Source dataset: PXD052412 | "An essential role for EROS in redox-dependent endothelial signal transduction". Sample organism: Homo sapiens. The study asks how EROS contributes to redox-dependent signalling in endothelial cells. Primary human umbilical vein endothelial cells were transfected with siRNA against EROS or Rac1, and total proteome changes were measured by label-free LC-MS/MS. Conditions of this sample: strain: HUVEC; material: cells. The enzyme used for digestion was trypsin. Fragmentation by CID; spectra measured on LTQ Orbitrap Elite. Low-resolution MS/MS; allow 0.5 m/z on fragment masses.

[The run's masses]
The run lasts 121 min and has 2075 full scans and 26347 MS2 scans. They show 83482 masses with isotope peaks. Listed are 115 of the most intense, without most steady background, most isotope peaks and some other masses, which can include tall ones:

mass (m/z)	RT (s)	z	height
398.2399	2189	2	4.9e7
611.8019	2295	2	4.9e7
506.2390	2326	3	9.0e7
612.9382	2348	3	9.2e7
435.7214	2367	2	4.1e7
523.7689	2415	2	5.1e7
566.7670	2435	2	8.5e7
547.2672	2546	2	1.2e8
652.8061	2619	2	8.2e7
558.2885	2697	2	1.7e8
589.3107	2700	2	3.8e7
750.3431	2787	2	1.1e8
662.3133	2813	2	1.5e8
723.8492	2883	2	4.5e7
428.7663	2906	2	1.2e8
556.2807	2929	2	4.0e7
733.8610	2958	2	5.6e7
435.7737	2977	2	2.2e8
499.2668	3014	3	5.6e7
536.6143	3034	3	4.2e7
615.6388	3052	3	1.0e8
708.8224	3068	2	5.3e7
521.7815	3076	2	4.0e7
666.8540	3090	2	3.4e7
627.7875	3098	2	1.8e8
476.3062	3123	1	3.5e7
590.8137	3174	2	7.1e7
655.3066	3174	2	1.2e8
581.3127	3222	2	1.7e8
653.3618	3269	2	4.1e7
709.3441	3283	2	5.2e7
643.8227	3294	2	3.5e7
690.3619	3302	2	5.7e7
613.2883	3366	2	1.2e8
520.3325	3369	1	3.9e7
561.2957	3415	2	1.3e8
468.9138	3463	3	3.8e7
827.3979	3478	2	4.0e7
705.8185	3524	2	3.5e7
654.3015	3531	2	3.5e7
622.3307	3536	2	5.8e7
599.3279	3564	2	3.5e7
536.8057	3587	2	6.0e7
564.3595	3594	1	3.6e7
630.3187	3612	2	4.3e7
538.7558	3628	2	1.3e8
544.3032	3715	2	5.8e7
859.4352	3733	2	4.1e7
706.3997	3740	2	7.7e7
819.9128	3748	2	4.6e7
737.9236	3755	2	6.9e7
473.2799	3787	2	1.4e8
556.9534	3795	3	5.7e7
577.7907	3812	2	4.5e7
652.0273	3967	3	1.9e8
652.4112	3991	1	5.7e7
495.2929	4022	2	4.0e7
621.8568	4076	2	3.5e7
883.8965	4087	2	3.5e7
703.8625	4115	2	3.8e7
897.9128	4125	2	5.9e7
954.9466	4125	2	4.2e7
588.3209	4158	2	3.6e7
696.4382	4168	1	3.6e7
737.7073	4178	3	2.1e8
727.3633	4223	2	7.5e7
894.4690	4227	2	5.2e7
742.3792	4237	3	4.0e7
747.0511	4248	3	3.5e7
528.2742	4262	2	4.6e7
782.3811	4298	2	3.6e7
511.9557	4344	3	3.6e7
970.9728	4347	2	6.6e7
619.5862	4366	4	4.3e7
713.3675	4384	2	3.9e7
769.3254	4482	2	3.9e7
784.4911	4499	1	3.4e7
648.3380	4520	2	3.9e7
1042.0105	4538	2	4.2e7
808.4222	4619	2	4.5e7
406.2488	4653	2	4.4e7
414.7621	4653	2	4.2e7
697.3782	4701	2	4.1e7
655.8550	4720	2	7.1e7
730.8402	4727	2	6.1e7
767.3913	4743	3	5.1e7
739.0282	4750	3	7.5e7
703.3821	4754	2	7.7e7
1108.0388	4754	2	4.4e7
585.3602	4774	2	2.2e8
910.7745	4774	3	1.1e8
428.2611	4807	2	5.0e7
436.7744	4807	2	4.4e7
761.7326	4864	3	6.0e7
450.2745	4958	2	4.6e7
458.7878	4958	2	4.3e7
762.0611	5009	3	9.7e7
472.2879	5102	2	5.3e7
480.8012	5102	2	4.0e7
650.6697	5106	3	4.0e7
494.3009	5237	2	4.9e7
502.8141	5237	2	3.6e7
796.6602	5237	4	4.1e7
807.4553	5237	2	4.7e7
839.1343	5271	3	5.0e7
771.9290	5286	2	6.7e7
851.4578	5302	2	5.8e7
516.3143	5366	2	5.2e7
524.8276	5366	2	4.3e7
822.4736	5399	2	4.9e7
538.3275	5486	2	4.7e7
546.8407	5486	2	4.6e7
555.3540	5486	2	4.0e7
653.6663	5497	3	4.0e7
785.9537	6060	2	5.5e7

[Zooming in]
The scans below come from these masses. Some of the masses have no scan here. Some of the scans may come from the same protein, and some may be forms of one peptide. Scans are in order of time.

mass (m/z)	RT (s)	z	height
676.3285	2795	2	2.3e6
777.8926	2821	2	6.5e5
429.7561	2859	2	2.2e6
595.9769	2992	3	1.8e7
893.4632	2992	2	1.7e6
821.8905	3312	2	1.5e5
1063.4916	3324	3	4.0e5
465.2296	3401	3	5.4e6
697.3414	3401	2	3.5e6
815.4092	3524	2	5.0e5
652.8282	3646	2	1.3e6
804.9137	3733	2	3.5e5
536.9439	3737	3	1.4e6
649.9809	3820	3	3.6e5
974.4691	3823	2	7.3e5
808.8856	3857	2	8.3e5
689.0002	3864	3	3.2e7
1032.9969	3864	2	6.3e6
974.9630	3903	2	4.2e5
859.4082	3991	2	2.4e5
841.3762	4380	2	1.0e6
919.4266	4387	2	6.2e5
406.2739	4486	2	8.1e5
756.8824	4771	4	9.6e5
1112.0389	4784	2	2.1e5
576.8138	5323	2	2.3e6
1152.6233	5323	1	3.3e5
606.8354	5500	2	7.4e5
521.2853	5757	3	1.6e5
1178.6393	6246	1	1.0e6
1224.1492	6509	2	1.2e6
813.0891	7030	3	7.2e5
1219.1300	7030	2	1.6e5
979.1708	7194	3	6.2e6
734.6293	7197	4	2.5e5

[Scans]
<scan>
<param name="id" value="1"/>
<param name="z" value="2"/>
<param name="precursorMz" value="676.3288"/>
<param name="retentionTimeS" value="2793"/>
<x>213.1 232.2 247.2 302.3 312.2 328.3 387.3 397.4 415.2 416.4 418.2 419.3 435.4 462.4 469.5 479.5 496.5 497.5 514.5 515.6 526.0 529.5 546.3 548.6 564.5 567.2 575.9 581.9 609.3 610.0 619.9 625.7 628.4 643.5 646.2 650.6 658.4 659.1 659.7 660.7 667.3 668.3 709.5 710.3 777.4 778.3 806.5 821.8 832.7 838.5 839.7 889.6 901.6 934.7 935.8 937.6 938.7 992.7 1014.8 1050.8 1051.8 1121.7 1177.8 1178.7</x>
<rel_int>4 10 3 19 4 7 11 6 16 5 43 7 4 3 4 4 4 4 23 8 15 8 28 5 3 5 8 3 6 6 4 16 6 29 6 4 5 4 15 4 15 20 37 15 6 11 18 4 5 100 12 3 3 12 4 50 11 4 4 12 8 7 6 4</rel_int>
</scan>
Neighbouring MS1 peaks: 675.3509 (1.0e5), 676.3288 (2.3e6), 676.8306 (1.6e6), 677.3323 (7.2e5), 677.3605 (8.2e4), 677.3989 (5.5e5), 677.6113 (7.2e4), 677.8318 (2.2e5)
ID: SDVLVEYQGEGR (0.99)
From: N-acetylglucosamine-6-sulfatase (GNS, P15586)
Fragment annotation: 838.5 = y(7) | 937.6 = y(8) | 418.2 = y(4) | 709.5 = y(6) | 643.5 = b(6) | 546.3 = y(5) | 514.5 = b(5) | 668.3 = prec-17(2+) | 302.3 = b(3) | 806.5 = b(7) | 415.2 = b(4) | 667.3 = prec-18(2+) | 710.3 = y(6)+i | 526.0 = y(9)(2+) | 934.7 = b(8) | 1050.8 = y(9) | 839.7 = y(7)+i | 938.7 = y(8)+i | 387.3 = a(4) | 232.2 = y(2) | 515.6 = b(5)+i | 1051.8 = y(9)+i | 529.5 = y(5)-17 | 419.3 = y(4)+i | 1177.8 = b(11) | 397.4 = b(4)-18 | 416.4 = b(4)+i | 469.5 = y(8)(2+) | 1178.7 = b(11)+i | 496.5 = b(5)-18 | 935.8 = b(8)+i

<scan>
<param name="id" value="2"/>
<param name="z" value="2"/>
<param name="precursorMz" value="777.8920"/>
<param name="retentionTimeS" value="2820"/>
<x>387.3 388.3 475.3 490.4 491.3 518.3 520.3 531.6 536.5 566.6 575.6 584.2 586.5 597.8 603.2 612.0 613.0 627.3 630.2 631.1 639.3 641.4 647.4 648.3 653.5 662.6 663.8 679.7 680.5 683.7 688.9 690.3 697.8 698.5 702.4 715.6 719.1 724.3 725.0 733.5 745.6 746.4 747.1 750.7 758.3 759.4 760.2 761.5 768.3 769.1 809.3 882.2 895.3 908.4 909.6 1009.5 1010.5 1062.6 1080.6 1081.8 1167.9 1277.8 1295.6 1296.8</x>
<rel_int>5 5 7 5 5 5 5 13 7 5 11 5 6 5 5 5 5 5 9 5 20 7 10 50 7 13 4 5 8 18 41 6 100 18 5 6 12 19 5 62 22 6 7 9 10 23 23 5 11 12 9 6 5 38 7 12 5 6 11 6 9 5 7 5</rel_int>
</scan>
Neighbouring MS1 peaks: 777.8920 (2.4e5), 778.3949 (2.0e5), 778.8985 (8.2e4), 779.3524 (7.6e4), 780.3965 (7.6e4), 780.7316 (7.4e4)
ID: AALAHSEEVTASQVAA (0.99)
From: Plectin (PLEC, Q15149)
Fragment annotation: 697.8 = b(14)(2+) or y(14)-18(2+) | 733.5 = b(15)(2+) or y(15)-18(2+) | 648.3 = b(13)(2+) | 688.9 = b(14)-18(2+) | 908.4 = b(9) | 769.1 = prec-18(2+) | 1009.5 = b(10) | 1080.6 = b(11) | 647.4 = y(7) | 630.2 = y(7)-17 | 809.3 = b(8) | 680.5 = b(7) | 1295.6 = b(13) | 475.3 = y(5) | 1062.6 = b(11)-18 | 1296.8 = b(13)+i | 1010.5 = b(10)+i | 631.1 = y(7)-17+i | 1277.8 = b(13)-18

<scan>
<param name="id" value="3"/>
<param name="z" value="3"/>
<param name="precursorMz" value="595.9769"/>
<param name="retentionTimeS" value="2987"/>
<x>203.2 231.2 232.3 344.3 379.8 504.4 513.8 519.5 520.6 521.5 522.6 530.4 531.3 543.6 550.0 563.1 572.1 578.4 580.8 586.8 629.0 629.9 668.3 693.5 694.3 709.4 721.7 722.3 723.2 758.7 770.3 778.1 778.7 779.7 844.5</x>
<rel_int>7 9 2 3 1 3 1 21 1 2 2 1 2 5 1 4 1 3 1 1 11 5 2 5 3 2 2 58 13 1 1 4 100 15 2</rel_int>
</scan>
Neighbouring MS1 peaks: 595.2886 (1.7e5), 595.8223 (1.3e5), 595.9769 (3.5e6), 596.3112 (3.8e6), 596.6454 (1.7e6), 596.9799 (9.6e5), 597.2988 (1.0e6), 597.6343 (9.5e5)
ID: VMLGETNPADSKPGTIR (0.90)
From: Nucleoside diphosphate kinase A (NME1, P15531) (or a close relative)
Fragment annotation: 778.7 = y(15)(2+) | 722.3 = y(14)(2+) | 519.5 = y(15)(3+) | 629.0 = y(12)(2+) | 231.2 = b(2) | 203.2 = a(2) | 693.5 = y(13)(2+) | 543.6 = y(5) | 563.1 = y(16)(3+) | 344.3 = b(3) | 578.4 = y(11)(2+) | 521.5 = y(10)(2+)

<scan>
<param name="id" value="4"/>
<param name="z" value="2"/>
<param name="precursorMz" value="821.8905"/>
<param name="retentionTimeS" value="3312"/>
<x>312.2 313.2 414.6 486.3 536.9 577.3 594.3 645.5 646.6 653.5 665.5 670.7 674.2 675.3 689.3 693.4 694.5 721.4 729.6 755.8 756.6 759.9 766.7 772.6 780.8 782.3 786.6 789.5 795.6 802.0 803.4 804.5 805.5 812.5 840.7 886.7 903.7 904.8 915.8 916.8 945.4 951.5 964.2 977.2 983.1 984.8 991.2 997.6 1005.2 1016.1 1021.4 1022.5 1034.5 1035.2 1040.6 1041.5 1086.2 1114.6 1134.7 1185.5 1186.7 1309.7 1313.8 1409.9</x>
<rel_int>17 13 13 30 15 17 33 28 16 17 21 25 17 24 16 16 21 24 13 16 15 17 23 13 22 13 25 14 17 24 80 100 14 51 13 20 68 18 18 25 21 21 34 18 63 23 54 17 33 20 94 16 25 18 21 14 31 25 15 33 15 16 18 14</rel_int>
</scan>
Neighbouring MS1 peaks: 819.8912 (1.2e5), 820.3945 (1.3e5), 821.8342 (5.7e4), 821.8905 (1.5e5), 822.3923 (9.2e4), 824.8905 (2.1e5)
ID: NSQQAYQEAFEISK (0.99)
From: 14-3-3 protein beta/alpha (YWHAB, P31946)
Fragment annotation: 812.5 = prec-18(2+) | 1185.5 = y(10) | 1114.6 = y(9) | 721.4 = y(12)(2+) | 675.3 = b(6)-17 | 694.5 = y(6) | 951.5 = y(8) | 1313.8 = y(11) | 312.2 = b(3)-18 | 674.2 = b(6)-18 | 1186.7 = y(10)+i

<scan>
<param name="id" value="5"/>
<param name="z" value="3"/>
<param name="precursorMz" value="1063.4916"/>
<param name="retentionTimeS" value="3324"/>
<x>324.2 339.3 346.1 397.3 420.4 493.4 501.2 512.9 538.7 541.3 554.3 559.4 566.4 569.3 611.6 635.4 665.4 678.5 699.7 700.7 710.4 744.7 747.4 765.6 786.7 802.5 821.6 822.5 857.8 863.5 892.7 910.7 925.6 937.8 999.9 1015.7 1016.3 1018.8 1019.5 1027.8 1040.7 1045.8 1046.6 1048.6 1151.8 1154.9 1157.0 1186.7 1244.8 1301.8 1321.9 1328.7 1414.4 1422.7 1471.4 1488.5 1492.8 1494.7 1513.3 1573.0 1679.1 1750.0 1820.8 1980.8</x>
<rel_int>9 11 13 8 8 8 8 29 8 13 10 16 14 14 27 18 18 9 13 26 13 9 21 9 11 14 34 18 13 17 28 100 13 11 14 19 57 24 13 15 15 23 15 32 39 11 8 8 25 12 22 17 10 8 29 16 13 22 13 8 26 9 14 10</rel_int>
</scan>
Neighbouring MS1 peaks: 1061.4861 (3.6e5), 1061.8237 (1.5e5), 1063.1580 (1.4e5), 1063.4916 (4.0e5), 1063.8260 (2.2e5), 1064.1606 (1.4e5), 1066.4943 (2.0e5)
ID: QTNNQNWGSQPIAQQPLQGGDHSGNYGYK selected as M+1 (0.80)
From: Heterogeneous nuclear ribonucleoprotein Q (SYNCRIP, O60506), if the peptide is right
Fragment annotation: 910.7 = y(17)(2+) | 1151.8 = y(22)(2+) | 1244.8 = y(23)(2+) | 1015.7 = y(19)(2+) | 569.3 = b(5)-17 | 541.3 = y(15)(3+) | 1492.8 = y(14) | 1301.8 = y(24)(2+) | 1422.7 = y(26)(2+) or b(13)-17

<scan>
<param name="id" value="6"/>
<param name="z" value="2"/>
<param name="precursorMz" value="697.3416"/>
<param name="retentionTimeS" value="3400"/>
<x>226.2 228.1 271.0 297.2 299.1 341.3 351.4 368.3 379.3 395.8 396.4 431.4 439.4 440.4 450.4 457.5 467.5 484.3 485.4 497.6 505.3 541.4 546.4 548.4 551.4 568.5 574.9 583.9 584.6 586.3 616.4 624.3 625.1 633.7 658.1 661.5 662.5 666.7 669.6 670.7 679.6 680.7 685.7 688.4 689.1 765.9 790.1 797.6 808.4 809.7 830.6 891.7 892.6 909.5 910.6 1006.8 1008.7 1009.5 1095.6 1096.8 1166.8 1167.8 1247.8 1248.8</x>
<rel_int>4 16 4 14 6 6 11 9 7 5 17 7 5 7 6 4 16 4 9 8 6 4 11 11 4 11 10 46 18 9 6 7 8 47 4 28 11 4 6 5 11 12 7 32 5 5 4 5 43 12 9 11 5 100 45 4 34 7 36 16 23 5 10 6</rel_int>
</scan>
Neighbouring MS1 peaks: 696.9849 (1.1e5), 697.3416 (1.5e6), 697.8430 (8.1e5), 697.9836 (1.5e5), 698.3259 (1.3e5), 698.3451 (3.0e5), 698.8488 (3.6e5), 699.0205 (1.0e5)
ID: GAVASVTFDDFHK (0.99)
From: Major vault protein (MVP, Q14764)
Fragment annotation: 909.5 = y(7) | 633.7 = y(11)(2+) | 583.9 = y(10)(2+) | 910.6 = y(7)+i | 808.4 = y(6) | 1095.6 = y(9) | 1008.7 = y(8) | 688.4 = prec-18(2+) | 661.5 = y(5) | 1166.8 = y(10) | 467.5 = b(6)-18 | 1096.8 = y(9)+i | 228.1 = b(3) | 568.5 = b(7)-18 | 548.4 = y(9)(2+) | 662.5 = y(5)+i | 546.4 = y(4) | 1247.8 = b(12) or y(11)-18 | 574.9 = y(10)-18(2+) | 368.3 = b(5)-18 | 586.3 = b(7) | 830.6 = b(9)-18 | 485.4 = b(6) | 431.4 = y(3) | 299.1 = b(4) | 1167.8 = y(10)+i

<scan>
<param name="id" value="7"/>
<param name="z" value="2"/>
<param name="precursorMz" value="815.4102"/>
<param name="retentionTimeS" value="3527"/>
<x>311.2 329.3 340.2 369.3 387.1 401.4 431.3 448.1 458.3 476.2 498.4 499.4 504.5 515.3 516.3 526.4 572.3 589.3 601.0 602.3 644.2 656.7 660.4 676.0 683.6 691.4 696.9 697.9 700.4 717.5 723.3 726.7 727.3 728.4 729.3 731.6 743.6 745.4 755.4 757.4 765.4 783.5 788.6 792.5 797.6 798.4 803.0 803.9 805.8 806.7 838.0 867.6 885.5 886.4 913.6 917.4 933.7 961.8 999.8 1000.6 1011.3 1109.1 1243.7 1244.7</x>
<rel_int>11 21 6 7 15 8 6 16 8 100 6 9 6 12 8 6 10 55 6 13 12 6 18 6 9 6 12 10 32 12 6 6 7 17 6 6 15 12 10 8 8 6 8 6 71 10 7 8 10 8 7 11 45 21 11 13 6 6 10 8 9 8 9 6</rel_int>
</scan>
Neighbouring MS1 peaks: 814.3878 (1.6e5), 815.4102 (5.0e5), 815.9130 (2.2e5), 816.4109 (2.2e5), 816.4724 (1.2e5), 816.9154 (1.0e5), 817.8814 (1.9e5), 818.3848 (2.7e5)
Relative to scan 3, the neutral mass is about 156.10 Da lighter. Shifted by that mass, divided by the ion's charge: scan 3's y(5) to 387.1 (y(4) here), y(14)(2+) to 644.2 (y(13)(2+) here), y(15)(2+) to 700.4 (y(14)(2+) here).
ID: VMLGETNPADSKPGTI (0.99)
From: Nucleoside diphosphate kinase A (NME1, P15531) (or a close relative)
Fragment annotation: 885.5 = y(9) | 700.4 = y(14)(2+) | 886.4 = y(9)+i | 728.4 = b(7)-17 | 387.1 = y(4) | 602.3 = y(6) | 515.3 = y(5) | 745.4 = b(7) | 644.2 = y(13)(2+) | 717.5 = y(7) | 913.6 = b(9) | 999.8 = y(10) | 1243.7 = b(12) | 788.6 = y(8) | 1000.6 = y(10)+i | 401.4 = b(4) | 727.3 = b(7)-18 | 369.3 = y(4)-18 | 1244.7 = b(12)+i | 729.3 = b(7)-17+i | 498.4 = y(5)-17

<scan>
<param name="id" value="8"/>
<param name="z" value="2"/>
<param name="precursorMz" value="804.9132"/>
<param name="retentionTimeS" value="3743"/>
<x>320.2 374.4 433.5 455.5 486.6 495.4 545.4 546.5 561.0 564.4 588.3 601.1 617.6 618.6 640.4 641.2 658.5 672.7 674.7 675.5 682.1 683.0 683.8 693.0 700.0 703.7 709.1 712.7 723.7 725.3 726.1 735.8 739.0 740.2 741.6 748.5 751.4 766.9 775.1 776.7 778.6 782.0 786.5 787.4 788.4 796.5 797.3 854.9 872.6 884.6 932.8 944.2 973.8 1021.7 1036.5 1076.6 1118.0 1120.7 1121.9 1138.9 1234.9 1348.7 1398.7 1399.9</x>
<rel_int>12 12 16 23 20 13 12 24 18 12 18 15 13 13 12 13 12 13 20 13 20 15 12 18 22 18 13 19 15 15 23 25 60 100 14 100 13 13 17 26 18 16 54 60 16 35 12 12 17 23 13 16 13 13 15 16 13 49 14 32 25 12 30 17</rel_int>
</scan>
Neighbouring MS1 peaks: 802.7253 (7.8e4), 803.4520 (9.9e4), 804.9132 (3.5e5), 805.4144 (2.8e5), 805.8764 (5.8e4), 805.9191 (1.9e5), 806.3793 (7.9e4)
ID: IPPYHYIHVLDQN (0.99)
From: Major vault protein (MVP, Q14764)
Fragment annotation: 748.5 = y(12)(2+) | 739.0 = b(12)(2+) | 1120.7 = b(9) | 1138.9 = y(9) | 1398.7 = y(11) | 884.6 = b(7) | 700.0 = y(11)(2+) | 588.3 = y(5) | 1399.9 = y(11)+i | 725.3 = y(6) | 1121.9 = b(9)+i | 1021.7 = b(8) | 1348.7 = b(11)

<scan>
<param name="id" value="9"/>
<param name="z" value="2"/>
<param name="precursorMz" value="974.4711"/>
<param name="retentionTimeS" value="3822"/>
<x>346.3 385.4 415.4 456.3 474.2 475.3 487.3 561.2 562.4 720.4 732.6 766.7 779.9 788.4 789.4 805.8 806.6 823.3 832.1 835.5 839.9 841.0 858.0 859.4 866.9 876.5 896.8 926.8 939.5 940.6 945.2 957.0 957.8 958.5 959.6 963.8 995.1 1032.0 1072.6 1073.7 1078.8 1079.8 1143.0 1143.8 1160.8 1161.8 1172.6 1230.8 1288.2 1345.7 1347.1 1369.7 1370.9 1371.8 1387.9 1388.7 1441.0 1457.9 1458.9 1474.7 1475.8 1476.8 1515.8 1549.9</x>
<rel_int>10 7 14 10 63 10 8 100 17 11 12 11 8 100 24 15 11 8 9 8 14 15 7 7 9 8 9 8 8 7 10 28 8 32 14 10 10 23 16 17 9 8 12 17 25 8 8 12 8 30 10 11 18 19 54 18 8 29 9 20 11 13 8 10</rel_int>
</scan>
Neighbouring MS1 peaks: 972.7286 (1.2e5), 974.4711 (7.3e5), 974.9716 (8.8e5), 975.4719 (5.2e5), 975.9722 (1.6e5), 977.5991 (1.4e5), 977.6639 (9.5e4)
ID: VVAEGFDSANGINISPDDK (0.99)
From: Serum paraoxonase/arylesterase 2 (PON2, Q15165)
Fragment annotation: 561.2 = y(5) | 788.4 = y(7) | 474.2 = y(4) | 1387.9 = b(14) | 958.5 = y(9) | 1345.7 = y(13) | 1160.8 = b(12) | 789.4 = y(7)+i | 1474.7 = b(15) | 1388.7 = b(14)+i | 562.4 = y(5)+i | 1072.6 = y(10) | 959.6 = y(9)+i | 839.9 = y(16)(2+) | 1230.8 = y(12) | 1475.8 = b(15)+i | 1369.7 = b(14)-18 | 475.3 = y(4)+i | 456.3 = b(5) | 1549.9 = y(15) | 876.5 = b(9) | 1161.8 = b(12)+i | 859.4 = b(9)-17

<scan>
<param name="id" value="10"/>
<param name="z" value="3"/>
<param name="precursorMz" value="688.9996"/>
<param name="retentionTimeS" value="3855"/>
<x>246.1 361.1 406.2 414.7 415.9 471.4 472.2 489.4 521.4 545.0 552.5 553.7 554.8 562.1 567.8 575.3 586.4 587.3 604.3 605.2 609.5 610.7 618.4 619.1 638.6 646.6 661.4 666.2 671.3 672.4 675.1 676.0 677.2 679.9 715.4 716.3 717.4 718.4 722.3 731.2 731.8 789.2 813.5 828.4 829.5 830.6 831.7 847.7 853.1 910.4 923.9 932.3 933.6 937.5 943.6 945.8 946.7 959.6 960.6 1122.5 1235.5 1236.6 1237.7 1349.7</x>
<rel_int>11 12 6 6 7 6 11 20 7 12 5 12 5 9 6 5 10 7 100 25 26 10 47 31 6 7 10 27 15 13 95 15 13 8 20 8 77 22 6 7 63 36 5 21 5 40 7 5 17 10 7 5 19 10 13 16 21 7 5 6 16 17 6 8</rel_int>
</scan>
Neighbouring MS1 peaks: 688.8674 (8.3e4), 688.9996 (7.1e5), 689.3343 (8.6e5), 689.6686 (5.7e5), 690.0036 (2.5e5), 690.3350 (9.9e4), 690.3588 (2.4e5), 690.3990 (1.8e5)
ID: RAEDGSVIDYELIDQDAR (0.99)
From: Annexin A2 (ANXA2, P07355)
Fragment annotation: 604.3 = y(5) | 675.1 = b(12)(2+) | 717.4 = y(6) | 731.8 = b(13)(2+) | 618.4 = b(11)(2+) | 830.6 = y(7) | 789.2 = b(14)(2+) | 609.5 = b(11)-18(2+) | 605.2 = y(5)+i | 718.4 = y(6)+i | 828.4 = b(8) | 715.4 = b(7) | 489.4 = y(4) | 853.1 = b(15)(2+) | 1235.5 = b(11) | 945.8 = b(17)(2+) or y(17)-18(2+) | 943.6 = b(9) | 361.1 = y(3) | 545.0 = b(10)-18(2+) | 472.2 = b(4) or b(9)(2+) | 246.1 = y(2) | 586.4 = y(5)-18 | 910.4 = b(16)(2+) or y(16)-18(2+) | 562.1 = y(9)(2+) | 716.3 = b(7)+i | 415.9 = y(7)(2+) | 831.7 = y(7)+i | 959.6 = y(8) | 1122.5 = y(9) | 414.7 = b(8)(2+) | 960.6 = y(8)+i | 813.5 = y(7)-17 | 829.5 = b(8)+i

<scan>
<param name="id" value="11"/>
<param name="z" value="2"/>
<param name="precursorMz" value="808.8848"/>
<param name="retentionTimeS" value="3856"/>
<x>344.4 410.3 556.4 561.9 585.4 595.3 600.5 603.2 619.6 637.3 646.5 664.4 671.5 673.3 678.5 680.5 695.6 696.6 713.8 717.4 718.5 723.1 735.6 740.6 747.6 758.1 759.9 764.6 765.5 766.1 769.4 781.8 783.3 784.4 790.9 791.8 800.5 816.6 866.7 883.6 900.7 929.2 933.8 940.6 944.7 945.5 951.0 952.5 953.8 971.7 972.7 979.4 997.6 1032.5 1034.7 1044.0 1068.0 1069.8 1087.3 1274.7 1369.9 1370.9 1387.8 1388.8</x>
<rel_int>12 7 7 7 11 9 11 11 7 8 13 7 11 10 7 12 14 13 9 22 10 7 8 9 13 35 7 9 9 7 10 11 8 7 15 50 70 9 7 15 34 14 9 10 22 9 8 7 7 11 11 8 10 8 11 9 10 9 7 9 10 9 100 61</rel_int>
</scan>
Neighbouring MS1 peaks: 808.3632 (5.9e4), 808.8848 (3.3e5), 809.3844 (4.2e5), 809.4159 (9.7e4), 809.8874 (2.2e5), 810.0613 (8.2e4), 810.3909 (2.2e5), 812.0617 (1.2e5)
ID: ESTGAQVQVAGDMLPN (0.85)
From: Poly(rC)-binding protein 2 (PCBP2, Q15366) (or a close relative)
Fragment annotation: 1387.8 = b(14) | 1388.8 = b(14)+i | 900.7 = b(9) | 944.7 = y(9) | 717.4 = y(7) | 883.6 = b(9)-17 | 646.5 = y(6) | 971.7 = b(10) | 718.5 = y(7)+i | 673.3 = b(7) | 1369.9 = b(14)-18 | 816.6 = y(8) | 945.5 = y(9)+i | 1370.9 = b(14)-18+i | 1274.7 = b(13) | 953.8 = b(10)-18 | 556.4 = b(6)-18

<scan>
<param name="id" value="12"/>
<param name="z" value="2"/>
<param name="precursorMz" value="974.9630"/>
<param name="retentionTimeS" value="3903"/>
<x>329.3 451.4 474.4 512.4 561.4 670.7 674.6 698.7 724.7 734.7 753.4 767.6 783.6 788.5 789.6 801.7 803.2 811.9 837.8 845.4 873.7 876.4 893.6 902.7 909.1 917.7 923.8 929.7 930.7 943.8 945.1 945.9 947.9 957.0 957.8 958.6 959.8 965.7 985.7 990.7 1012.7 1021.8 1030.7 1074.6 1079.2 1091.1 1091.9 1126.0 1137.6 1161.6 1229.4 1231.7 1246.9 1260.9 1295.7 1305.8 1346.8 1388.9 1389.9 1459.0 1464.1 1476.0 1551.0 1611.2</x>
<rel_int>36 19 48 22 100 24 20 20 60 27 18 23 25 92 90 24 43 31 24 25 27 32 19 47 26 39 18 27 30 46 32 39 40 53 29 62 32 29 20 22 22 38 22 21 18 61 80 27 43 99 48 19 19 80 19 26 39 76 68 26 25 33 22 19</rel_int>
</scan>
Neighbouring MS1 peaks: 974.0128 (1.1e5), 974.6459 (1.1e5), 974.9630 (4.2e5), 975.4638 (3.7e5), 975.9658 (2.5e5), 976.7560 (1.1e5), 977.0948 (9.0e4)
Compared with scan 9, this peptide measures about 0.98 Da heavier. The peaks in common include that scan's y(4), y(5), y(7) and y(9).
ID: VVAEGFDSAN[+0.9840]GINISPDDK (0.95)
From: Serum paraoxonase/arylesterase 2 (PON2, Q15165)
Fragment annotation: 561.4 = y(5) | 1161.6 = b(12) | 788.5 = y(7) | 1388.9 = b(14) | 1389.9 = b(14)+i | 958.6 = y(9) | 474.4 = y(4) | 1346.8 = y(13) | 1476.0 = b(15) | 876.4 = b(9) or y(17)(2+) | 1030.7 = b(11)-18 | 1551.0 = y(15) | 674.6 = y(6) | 1231.7 = y(12)

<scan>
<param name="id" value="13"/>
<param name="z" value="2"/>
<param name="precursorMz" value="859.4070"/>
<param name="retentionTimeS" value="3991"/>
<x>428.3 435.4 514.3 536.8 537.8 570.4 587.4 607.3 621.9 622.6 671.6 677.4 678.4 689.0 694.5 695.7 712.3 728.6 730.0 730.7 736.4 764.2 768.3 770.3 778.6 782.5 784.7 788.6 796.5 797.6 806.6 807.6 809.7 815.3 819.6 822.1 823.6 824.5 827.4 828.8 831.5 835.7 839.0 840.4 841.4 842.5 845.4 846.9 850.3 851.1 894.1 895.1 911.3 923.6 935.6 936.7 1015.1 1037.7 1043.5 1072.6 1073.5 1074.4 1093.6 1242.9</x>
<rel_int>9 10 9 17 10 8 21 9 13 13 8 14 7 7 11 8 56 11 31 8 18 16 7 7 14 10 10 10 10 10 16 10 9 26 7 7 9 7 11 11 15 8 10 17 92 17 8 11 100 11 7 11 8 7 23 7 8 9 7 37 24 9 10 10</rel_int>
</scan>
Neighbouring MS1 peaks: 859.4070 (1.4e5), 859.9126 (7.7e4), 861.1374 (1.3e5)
ID: EETDGLHEELEFIR selected as M+1 (0.99)
From: Microtubule-actin cross-linking factor 1, isoforms 1/2/3/4/5 (MACF1, Q9UPN3)
Fragment annotation: 850.3 = prec-18(2+) | 1072.6 = y(8) | 730.0 = y(12)(2+) | 1073.5 = y(8)+i | 935.6 = y(7) | 536.8 = y(8)(2+) | 806.6 = y(6) | 677.4 = y(5) | 621.9 = y(10)(2+) | 807.6 = y(6)+i | 782.5 = b(7) | 1242.9 = y(10) | 435.4 = y(3) | 788.6 = y(6)-18 | 514.3 = b(5)-18 | 911.3 = b(8) | 936.7 = y(7)+i | 678.4 = y(5)+i

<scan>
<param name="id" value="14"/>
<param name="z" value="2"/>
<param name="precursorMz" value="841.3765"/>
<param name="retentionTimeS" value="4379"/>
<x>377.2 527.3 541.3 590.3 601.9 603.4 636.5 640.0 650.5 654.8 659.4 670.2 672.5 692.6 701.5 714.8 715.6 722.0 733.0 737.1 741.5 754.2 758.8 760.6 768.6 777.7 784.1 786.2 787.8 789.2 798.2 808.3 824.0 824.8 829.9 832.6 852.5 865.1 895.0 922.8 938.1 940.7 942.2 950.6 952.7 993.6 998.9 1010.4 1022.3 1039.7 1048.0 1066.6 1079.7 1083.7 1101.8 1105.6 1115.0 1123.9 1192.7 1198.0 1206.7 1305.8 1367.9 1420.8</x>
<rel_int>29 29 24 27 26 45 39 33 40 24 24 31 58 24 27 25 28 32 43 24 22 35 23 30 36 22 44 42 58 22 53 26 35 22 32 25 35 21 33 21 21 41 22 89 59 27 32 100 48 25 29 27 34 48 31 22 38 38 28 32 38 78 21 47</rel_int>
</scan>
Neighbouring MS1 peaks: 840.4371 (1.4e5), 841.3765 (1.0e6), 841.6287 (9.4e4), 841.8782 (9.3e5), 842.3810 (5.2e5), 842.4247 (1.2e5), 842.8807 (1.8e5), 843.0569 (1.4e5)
ID: AEDGSVIDYELIDQD (0.99)
From: Annexin A2 (ANXA2, P07355) (or a close relative)
Fragment annotation: 950.6 = b(9) | 1305.8 = b(12) | 672.5 = b(7) | 1420.8 = b(13) | 603.4 = y(5) | 1123.9 = y(9) | 1079.7 = b(10) | 377.2 = y(3) | 1192.7 = b(11) | 993.6 = y(8)-17 | 832.6 = prec-18(2+) | 541.3 = b(6)-18 | 1105.6 = y(9)-18

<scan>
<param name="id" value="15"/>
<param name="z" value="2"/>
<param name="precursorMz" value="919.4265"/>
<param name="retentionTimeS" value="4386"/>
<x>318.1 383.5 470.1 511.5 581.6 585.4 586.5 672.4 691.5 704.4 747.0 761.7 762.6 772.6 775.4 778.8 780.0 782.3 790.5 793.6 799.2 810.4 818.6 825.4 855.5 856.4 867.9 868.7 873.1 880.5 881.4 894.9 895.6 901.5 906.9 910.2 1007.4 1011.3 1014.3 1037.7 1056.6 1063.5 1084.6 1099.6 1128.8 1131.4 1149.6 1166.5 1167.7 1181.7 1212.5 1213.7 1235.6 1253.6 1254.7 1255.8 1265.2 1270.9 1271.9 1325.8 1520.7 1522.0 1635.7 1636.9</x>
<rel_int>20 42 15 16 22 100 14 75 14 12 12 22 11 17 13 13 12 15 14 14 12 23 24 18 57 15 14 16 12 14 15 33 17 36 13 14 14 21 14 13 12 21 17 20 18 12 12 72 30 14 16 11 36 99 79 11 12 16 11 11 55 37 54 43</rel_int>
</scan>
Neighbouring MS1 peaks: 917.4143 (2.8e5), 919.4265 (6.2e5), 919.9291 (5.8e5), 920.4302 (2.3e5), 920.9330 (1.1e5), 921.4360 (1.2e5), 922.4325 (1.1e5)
ID: DTQDIVHDLESPGIDPS (0.99)
From: Microtubule-actin cross-linking factor 1, isoforms 1/2/3/4/5 (MACF1, Q9UPN3)
Fragment annotation: 585.4 = y(6) | 1253.6 = b(11) | 1254.7 = b(11)+i | 672.4 = y(7) or b(6) | 1166.5 = y(11) | 1520.7 = b(14) | 1635.7 = b(15) | 1636.9 = b(15)+i | 1235.6 = b(11)-18 | 1167.7 = y(11)+i | 818.6 = b(15)(2+) | 318.1 = y(3) | 470.1 = y(5)-18 | 910.2 = prec-18(2+) | 586.5 = y(6)+i | 704.4 = b(13)(2+)

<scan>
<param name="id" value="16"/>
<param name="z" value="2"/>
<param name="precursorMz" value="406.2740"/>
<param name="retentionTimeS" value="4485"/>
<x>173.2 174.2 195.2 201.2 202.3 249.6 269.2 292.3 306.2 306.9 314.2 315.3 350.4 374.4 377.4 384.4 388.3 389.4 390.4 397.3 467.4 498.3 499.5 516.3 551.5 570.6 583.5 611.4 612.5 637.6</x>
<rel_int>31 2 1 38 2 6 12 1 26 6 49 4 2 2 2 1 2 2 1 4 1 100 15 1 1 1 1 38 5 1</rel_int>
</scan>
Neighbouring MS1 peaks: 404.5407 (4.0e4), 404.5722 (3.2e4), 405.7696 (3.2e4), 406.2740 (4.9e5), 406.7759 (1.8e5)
ID: SLLPILR (0.90)
From: N-acetylglucosamine-6-sulfatase (GNS, P15586)
Fragment annotation: 498.3 = y(4) | 314.2 = b(3) | 611.4 = y(5) | 201.2 = b(2) | 173.2 = a(2) | 306.2 = y(5)(2+) | 499.5 = y(4)+i | 249.6 = y(4)(2+) | 612.5 = y(5)+i | 397.3 = prec-18(2+)

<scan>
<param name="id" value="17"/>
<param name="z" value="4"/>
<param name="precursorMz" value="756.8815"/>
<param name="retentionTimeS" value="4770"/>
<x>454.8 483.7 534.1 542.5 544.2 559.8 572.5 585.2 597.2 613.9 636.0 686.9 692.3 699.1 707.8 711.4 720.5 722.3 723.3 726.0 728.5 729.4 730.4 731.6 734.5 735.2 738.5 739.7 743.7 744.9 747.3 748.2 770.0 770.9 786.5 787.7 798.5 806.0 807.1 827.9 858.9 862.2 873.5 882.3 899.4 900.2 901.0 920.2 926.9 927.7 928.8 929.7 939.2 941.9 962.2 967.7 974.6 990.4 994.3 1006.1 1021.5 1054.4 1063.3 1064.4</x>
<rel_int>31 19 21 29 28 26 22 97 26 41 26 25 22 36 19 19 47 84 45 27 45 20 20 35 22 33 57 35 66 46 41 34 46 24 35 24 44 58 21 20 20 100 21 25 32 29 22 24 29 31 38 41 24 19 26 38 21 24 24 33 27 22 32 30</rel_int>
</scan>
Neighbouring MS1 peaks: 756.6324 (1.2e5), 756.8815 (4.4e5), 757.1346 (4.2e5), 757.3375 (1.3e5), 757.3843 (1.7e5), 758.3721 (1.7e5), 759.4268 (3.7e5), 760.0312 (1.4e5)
ID: RLEASDGGLDSAELAAELGMEHQ[+0.9840]AVVGAVK (0.75)
From: Phenylalanine--tRNA ligase alpha subunit (FARSA, Q9Y285), if the peptide is right
Fragment annotation: 743.7 = b(15)(2+) | 806.0 = y(16)(2+) | 747.3 = y(22)(3+) | 928.8 = b(19)(2+) | 786.5 = b(8) | 1006.1 = y(20)(2+) | 899.4 = b(9) | 926.9 = y(18)(2+) | 994.3 = b(20)(2+) | 572.5 = y(6) | 711.4 = b(7)-18

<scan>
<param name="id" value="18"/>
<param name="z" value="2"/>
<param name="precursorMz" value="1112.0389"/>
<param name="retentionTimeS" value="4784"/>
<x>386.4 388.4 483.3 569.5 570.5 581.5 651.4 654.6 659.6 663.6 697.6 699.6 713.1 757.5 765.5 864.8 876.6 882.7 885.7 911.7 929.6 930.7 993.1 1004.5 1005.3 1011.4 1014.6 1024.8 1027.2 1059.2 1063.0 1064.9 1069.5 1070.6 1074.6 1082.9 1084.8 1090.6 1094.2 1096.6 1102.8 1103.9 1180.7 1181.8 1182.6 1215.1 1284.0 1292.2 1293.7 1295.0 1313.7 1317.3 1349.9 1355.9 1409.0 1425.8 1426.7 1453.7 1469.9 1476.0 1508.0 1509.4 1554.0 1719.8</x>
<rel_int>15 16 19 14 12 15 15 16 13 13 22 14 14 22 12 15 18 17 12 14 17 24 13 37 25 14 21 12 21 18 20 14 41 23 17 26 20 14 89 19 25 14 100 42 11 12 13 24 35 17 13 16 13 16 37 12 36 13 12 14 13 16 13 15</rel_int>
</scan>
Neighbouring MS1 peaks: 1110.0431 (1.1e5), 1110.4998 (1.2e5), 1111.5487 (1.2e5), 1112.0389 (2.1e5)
ID: no peptide assigned

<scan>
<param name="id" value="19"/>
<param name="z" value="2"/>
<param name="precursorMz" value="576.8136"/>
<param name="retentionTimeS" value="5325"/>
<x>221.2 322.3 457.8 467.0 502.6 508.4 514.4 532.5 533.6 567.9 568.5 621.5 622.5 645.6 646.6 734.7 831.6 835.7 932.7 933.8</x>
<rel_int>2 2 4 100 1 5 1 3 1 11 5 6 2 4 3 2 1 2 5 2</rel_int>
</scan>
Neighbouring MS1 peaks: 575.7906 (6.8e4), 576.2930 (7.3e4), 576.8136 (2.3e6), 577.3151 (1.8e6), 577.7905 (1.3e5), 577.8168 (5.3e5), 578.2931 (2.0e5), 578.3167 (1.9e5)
ID: GYPTLLWFR (0.99)
From: Thioredoxin domain-containing protein 5 (TXNDC5, Q8NBS9)
Fragment annotation: 467.0 = y(7)(2+) | 567.9 = prec-18(2+) | 621.5 = y(4) | 508.4 = y(3) | 932.7 = y(7) | 645.6 = b(6) | 532.5 = b(5) | 322.3 = y(2) | 221.2 = b(2) | 933.8 = y(7)+i | 622.5 = y(4)+i | 831.6 = b(7) | 514.4 = b(5)-18

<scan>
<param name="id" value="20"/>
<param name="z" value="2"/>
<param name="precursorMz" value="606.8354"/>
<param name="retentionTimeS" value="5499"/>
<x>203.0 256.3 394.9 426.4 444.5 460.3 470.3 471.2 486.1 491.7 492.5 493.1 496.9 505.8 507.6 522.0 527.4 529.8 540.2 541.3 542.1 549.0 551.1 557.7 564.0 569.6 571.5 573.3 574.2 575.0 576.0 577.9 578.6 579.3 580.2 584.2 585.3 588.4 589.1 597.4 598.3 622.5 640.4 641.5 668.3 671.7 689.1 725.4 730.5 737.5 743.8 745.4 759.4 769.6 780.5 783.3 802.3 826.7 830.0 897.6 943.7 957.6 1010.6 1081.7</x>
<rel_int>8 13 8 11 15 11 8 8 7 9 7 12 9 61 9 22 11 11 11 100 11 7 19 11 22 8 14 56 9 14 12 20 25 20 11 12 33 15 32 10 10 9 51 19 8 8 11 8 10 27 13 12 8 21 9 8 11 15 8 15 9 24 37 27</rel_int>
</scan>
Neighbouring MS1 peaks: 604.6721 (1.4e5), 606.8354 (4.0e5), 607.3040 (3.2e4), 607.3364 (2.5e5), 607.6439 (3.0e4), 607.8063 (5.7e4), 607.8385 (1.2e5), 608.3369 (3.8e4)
ID: ALAPTWEQLAL (0.99)
From: Thioredoxin domain-containing protein 5 (TXNDC5, Q8NBS9)
Fragment annotation: 573.3 = y(5) | 640.4 = b(6) | 1010.6 = b(9) | 1081.7 = b(10) | 957.6 = y(8) | 769.6 = b(7) | 641.5 = b(6)+i | 897.6 = b(8) | 444.5 = y(4) | 256.3 = b(3) | 426.4 = y(4)-18 or a(5) | 574.2 = y(5)+i | 759.4 = y(6) | 203.0 = y(2)

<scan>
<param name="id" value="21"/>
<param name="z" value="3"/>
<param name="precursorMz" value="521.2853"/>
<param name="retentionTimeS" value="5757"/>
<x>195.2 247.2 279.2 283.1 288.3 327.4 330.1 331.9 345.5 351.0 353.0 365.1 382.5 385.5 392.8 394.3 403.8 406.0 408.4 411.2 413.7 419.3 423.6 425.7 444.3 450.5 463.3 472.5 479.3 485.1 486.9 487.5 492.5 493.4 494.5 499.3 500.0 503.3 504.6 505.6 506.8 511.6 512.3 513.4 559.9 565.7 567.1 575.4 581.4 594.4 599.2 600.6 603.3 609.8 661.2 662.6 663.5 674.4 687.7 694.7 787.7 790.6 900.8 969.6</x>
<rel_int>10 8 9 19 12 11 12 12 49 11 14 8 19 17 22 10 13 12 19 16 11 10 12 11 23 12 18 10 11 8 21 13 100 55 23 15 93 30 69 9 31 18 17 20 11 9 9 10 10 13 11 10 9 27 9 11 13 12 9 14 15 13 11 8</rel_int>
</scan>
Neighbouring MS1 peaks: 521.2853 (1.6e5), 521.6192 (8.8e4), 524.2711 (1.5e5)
ID: VPINESFISMVIGR (0.90)
From: WASH complex subunit 5 (WASHC5, Q12768)
Fragment annotation: 345.5 = y(3) | 609.8 = b(11)(2+) | 444.3 = y(4) | 787.7 = b(7) | 694.7 = b(13)(2+) | 662.6 = y(6) | 559.9 = b(10)(2+) | 327.4 = y(3)-18 | 575.4 = y(5)

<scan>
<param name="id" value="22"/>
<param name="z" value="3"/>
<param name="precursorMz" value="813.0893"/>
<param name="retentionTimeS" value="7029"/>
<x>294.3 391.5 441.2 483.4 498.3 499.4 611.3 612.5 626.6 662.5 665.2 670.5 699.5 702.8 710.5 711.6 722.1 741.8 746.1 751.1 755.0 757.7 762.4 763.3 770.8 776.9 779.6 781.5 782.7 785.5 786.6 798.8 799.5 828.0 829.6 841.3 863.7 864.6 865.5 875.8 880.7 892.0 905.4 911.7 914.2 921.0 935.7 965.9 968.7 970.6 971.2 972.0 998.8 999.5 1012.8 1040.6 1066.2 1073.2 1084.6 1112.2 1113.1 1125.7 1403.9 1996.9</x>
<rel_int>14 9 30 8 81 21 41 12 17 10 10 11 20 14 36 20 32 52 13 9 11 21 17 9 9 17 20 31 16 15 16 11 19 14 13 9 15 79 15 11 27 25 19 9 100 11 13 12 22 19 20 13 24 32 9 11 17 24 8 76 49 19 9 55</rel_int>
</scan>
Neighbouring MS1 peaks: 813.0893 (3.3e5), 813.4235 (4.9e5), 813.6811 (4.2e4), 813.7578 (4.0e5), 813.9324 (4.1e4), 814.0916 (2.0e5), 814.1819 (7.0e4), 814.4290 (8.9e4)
ID: TLPDGAAAESLVESSEVAVIGFFK (0.90)
From: Protein disulfide-isomerase (P4HB, P07237)
Fragment annotation: 914.2 = b(19)(2+) | 498.3 = y(4) | 864.6 = b(18)(2+) | 1112.2 = y(22)(2+) | 1996.9 = b(21) | 611.3 = y(5) | 710.5 = y(6) | 781.5 = y(7) | 441.2 = y(3) | 880.7 = y(8) | 998.8 = b(21)(2+) | 968.7 = y(19)-18(2+) | 499.4 = y(4)+i | 711.6 = y(6)+i | 779.6 = b(16)(2+) | 1125.7 = b(12) | 970.6 = b(20)(2+) | 626.6 = b(7) | 782.7 = y(7)+i | 294.3 = y(2) | 612.5 = y(5)+i | 662.5 = b(14)-18(2+) | 391.5 = y(7)(2+)

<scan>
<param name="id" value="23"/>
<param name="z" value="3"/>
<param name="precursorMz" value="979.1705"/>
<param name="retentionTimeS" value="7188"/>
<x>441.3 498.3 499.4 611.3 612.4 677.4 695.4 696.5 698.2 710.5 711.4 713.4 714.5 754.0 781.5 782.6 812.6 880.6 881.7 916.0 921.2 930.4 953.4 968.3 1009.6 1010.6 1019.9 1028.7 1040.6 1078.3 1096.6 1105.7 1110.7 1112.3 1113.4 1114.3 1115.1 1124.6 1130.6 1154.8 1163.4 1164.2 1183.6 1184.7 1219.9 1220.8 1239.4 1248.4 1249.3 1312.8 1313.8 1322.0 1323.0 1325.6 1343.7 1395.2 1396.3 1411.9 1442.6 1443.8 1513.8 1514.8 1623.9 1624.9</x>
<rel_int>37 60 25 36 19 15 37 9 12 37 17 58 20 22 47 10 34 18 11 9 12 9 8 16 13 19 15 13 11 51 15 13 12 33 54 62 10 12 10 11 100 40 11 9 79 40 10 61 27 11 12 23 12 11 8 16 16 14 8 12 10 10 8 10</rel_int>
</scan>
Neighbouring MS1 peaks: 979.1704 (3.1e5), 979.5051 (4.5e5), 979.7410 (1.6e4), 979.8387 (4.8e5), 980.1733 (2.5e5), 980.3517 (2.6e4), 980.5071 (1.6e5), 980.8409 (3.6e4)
Against scan 22, the neutral mass is about 498.24 Da heavier. Recurring here: that scan's y(3), y(4), y(5), y(6), y(7), y(8) and y(22)(2+). Shifted by that mass, divided by the ion's charge: that scan's b(7) to 1124.6 (b(13) here), b(12) to 1623.9 (b(18) here), b(16)(2+) to 1028.7 (b(22)(2+) here), b(18)(2+) to 1113.4 (b(24)(2+) here), b(19)(2+) to 1163.4 (b(25)(2+) here).
ID: TGPAATTLPDGAAAESLVESSEVAVIGFFK (0.90)
From: Protein disulfide-isomerase (P4HB, P07237)
Fragment annotation: 1163.4 = b(25)(2+) | 1219.9 = b(26)(2+) | 1248.4 = b(27)(2+) | 498.3 = y(4) | 713.4 = b(8) | 1113.4 = b(24)(2+) | 1078.3 = b(23)(2+) | 781.5 = y(7) | 441.3 = y(3) | 695.4 = b(8)-18 | 710.5 = y(6) | 611.3 = y(5) | 812.6 = b(18)(2+) | 1112.3 = y(22)(2+) | 499.4 = y(4)+i | 1322.0 = b(28)(2+) | 714.5 = b(8)+i | 612.4 = y(5)+i | 880.6 = y(8) | 711.4 = y(6)+i | 1395.2 = b(29)(2+) | 1096.6 = y(10) | 1028.7 = b(22)(2+) | 1009.6 = y(9) | 1124.6 = b(13) | 1183.6 = y(11) | 1312.8 = y(12) or b(28)-18(2+) | 881.7 = y(8)+i | 782.6 = y(7)+i | 1239.4 = b(27)-18(2+) | 1624.9 = b(18)+i | 1184.7 = y(11)+i | 696.5 = b(8)-18+i | 1623.9 = b(18)

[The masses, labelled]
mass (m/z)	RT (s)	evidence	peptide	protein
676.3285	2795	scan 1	SDVLVEYQGEGR	GNS
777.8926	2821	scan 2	AALAHSEEVTASQVAA	PLEC
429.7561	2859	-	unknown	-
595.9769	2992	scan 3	VMLGETNPADSKPGTIR	NME1 (or a close relative)
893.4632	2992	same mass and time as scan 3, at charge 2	VMLGETNPADSKPGTIR	NME1 (or a close relative)
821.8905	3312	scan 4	NSQQAYQEAFEISK	YWHAB
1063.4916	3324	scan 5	QTNNQNWGSQPIAQQPLQGGDHSGNYGYK selected as M+1 (uncertain)	SYNCRIP, if the peptide is right
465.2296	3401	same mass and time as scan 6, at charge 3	GAVASVTFDDFHK	MVP
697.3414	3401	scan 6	GAVASVTFDDFHK	MVP
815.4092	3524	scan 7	VMLGETNPADSKPGTI	NME1 (or a close relative)
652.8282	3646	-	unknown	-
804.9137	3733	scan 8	IPPYHYIHVLDQN	MVP
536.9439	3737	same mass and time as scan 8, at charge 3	IPPYHYIHVLDQN	MVP
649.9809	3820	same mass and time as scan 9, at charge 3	VVAEGFDSANGINISPDDK	PON2
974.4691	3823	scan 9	VVAEGFDSANGINISPDDK	PON2
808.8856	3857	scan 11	ESTGAQVQVAGDMLPN	PCBP2 (or a close relative)
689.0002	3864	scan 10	RAEDGSVIDYELIDQDAR	ANXA2
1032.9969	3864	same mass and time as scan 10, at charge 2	RAEDGSVIDYELIDQDAR	ANXA2
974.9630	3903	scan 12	VVAEGFDSAN[+0.9840]GINISPDDK	PON2
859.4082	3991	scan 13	EETDGLHEELEFIR selected as M+1	MACF1
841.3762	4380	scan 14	AEDGSVIDYELIDQD	ANXA2 (or a close relative)
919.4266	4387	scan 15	DTQDIVHDLESPGIDPS	MACF1
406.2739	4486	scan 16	SLLPILR	GNS
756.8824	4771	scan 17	RLEASDGGLDSAELAAELGMEHQ[+0.9840]AVVGAVK (uncertain)	FARSA, if the peptide is right
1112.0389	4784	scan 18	unknown	-
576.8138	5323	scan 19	GYPTLLWFR	TXNDC5
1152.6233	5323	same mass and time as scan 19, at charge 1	GYPTLLWFR	TXNDC5
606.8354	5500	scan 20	ALAPTWEQLAL	TXNDC5
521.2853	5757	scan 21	VPINESFISMVIGR	WASHC5
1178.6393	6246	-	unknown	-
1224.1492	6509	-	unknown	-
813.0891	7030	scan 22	TLPDGAAAESLVESSEVAVIGFFK	P4HB
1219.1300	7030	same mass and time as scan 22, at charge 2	TLPDGAAAESLVESSEVAVIGFFK	P4HB
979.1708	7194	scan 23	TGPAATTLPDGAAAESLVESSEVAVIGFFK	P4HB
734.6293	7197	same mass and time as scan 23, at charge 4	TGPAATTLPDGAAAESLVESSEVAVIGFFK	P4HB

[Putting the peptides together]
- Scans 1 and 16: 2 peptides of N-acetylglucosamine-6-sulfatase (GNS, P15586). These scans cover residues 395-401 and 410-421 of its 552 residues.
- Scans 3 and 7: 2 peptides of Nucleoside diphosphate kinase A (NME1, P15531). These scans cover residues 89-105 of its 152 residues. Each could also come from a close relative.
- Scans 6 and 8: 2 peptides of Major vault protein (MVP, Q14764). These scans cover residues 10-22 and 581-593 of its 893 residues.
- Scans 10 and 14: 2 peptides of Annexin A2 (ANXA2, P07355). These scans cover residues 179-196 of its 339 residues. 1 of the peptides could also come from a close relative.
- Scans 13 and 15: 2 peptides of Microtubule-actin cross-linking factor 1, isoforms 1/2/3/4/5 (MACF1, Q9UPN3). These scans cover residues 6022-6038 and 6052-6065 of its 7388 residues.
- Scans 19 and 20: 2 peptides of Thioredoxin domain-containing protein 5 (TXNDC5, Q8NBS9). These scans cover residues 222-232 and 261-269 of its 432 residues.
- Scans 22 and 23: 2 peptides of Protein disulfide-isomerase (P4HB, P07237). These scans cover residues 133-162 of its 508 residues.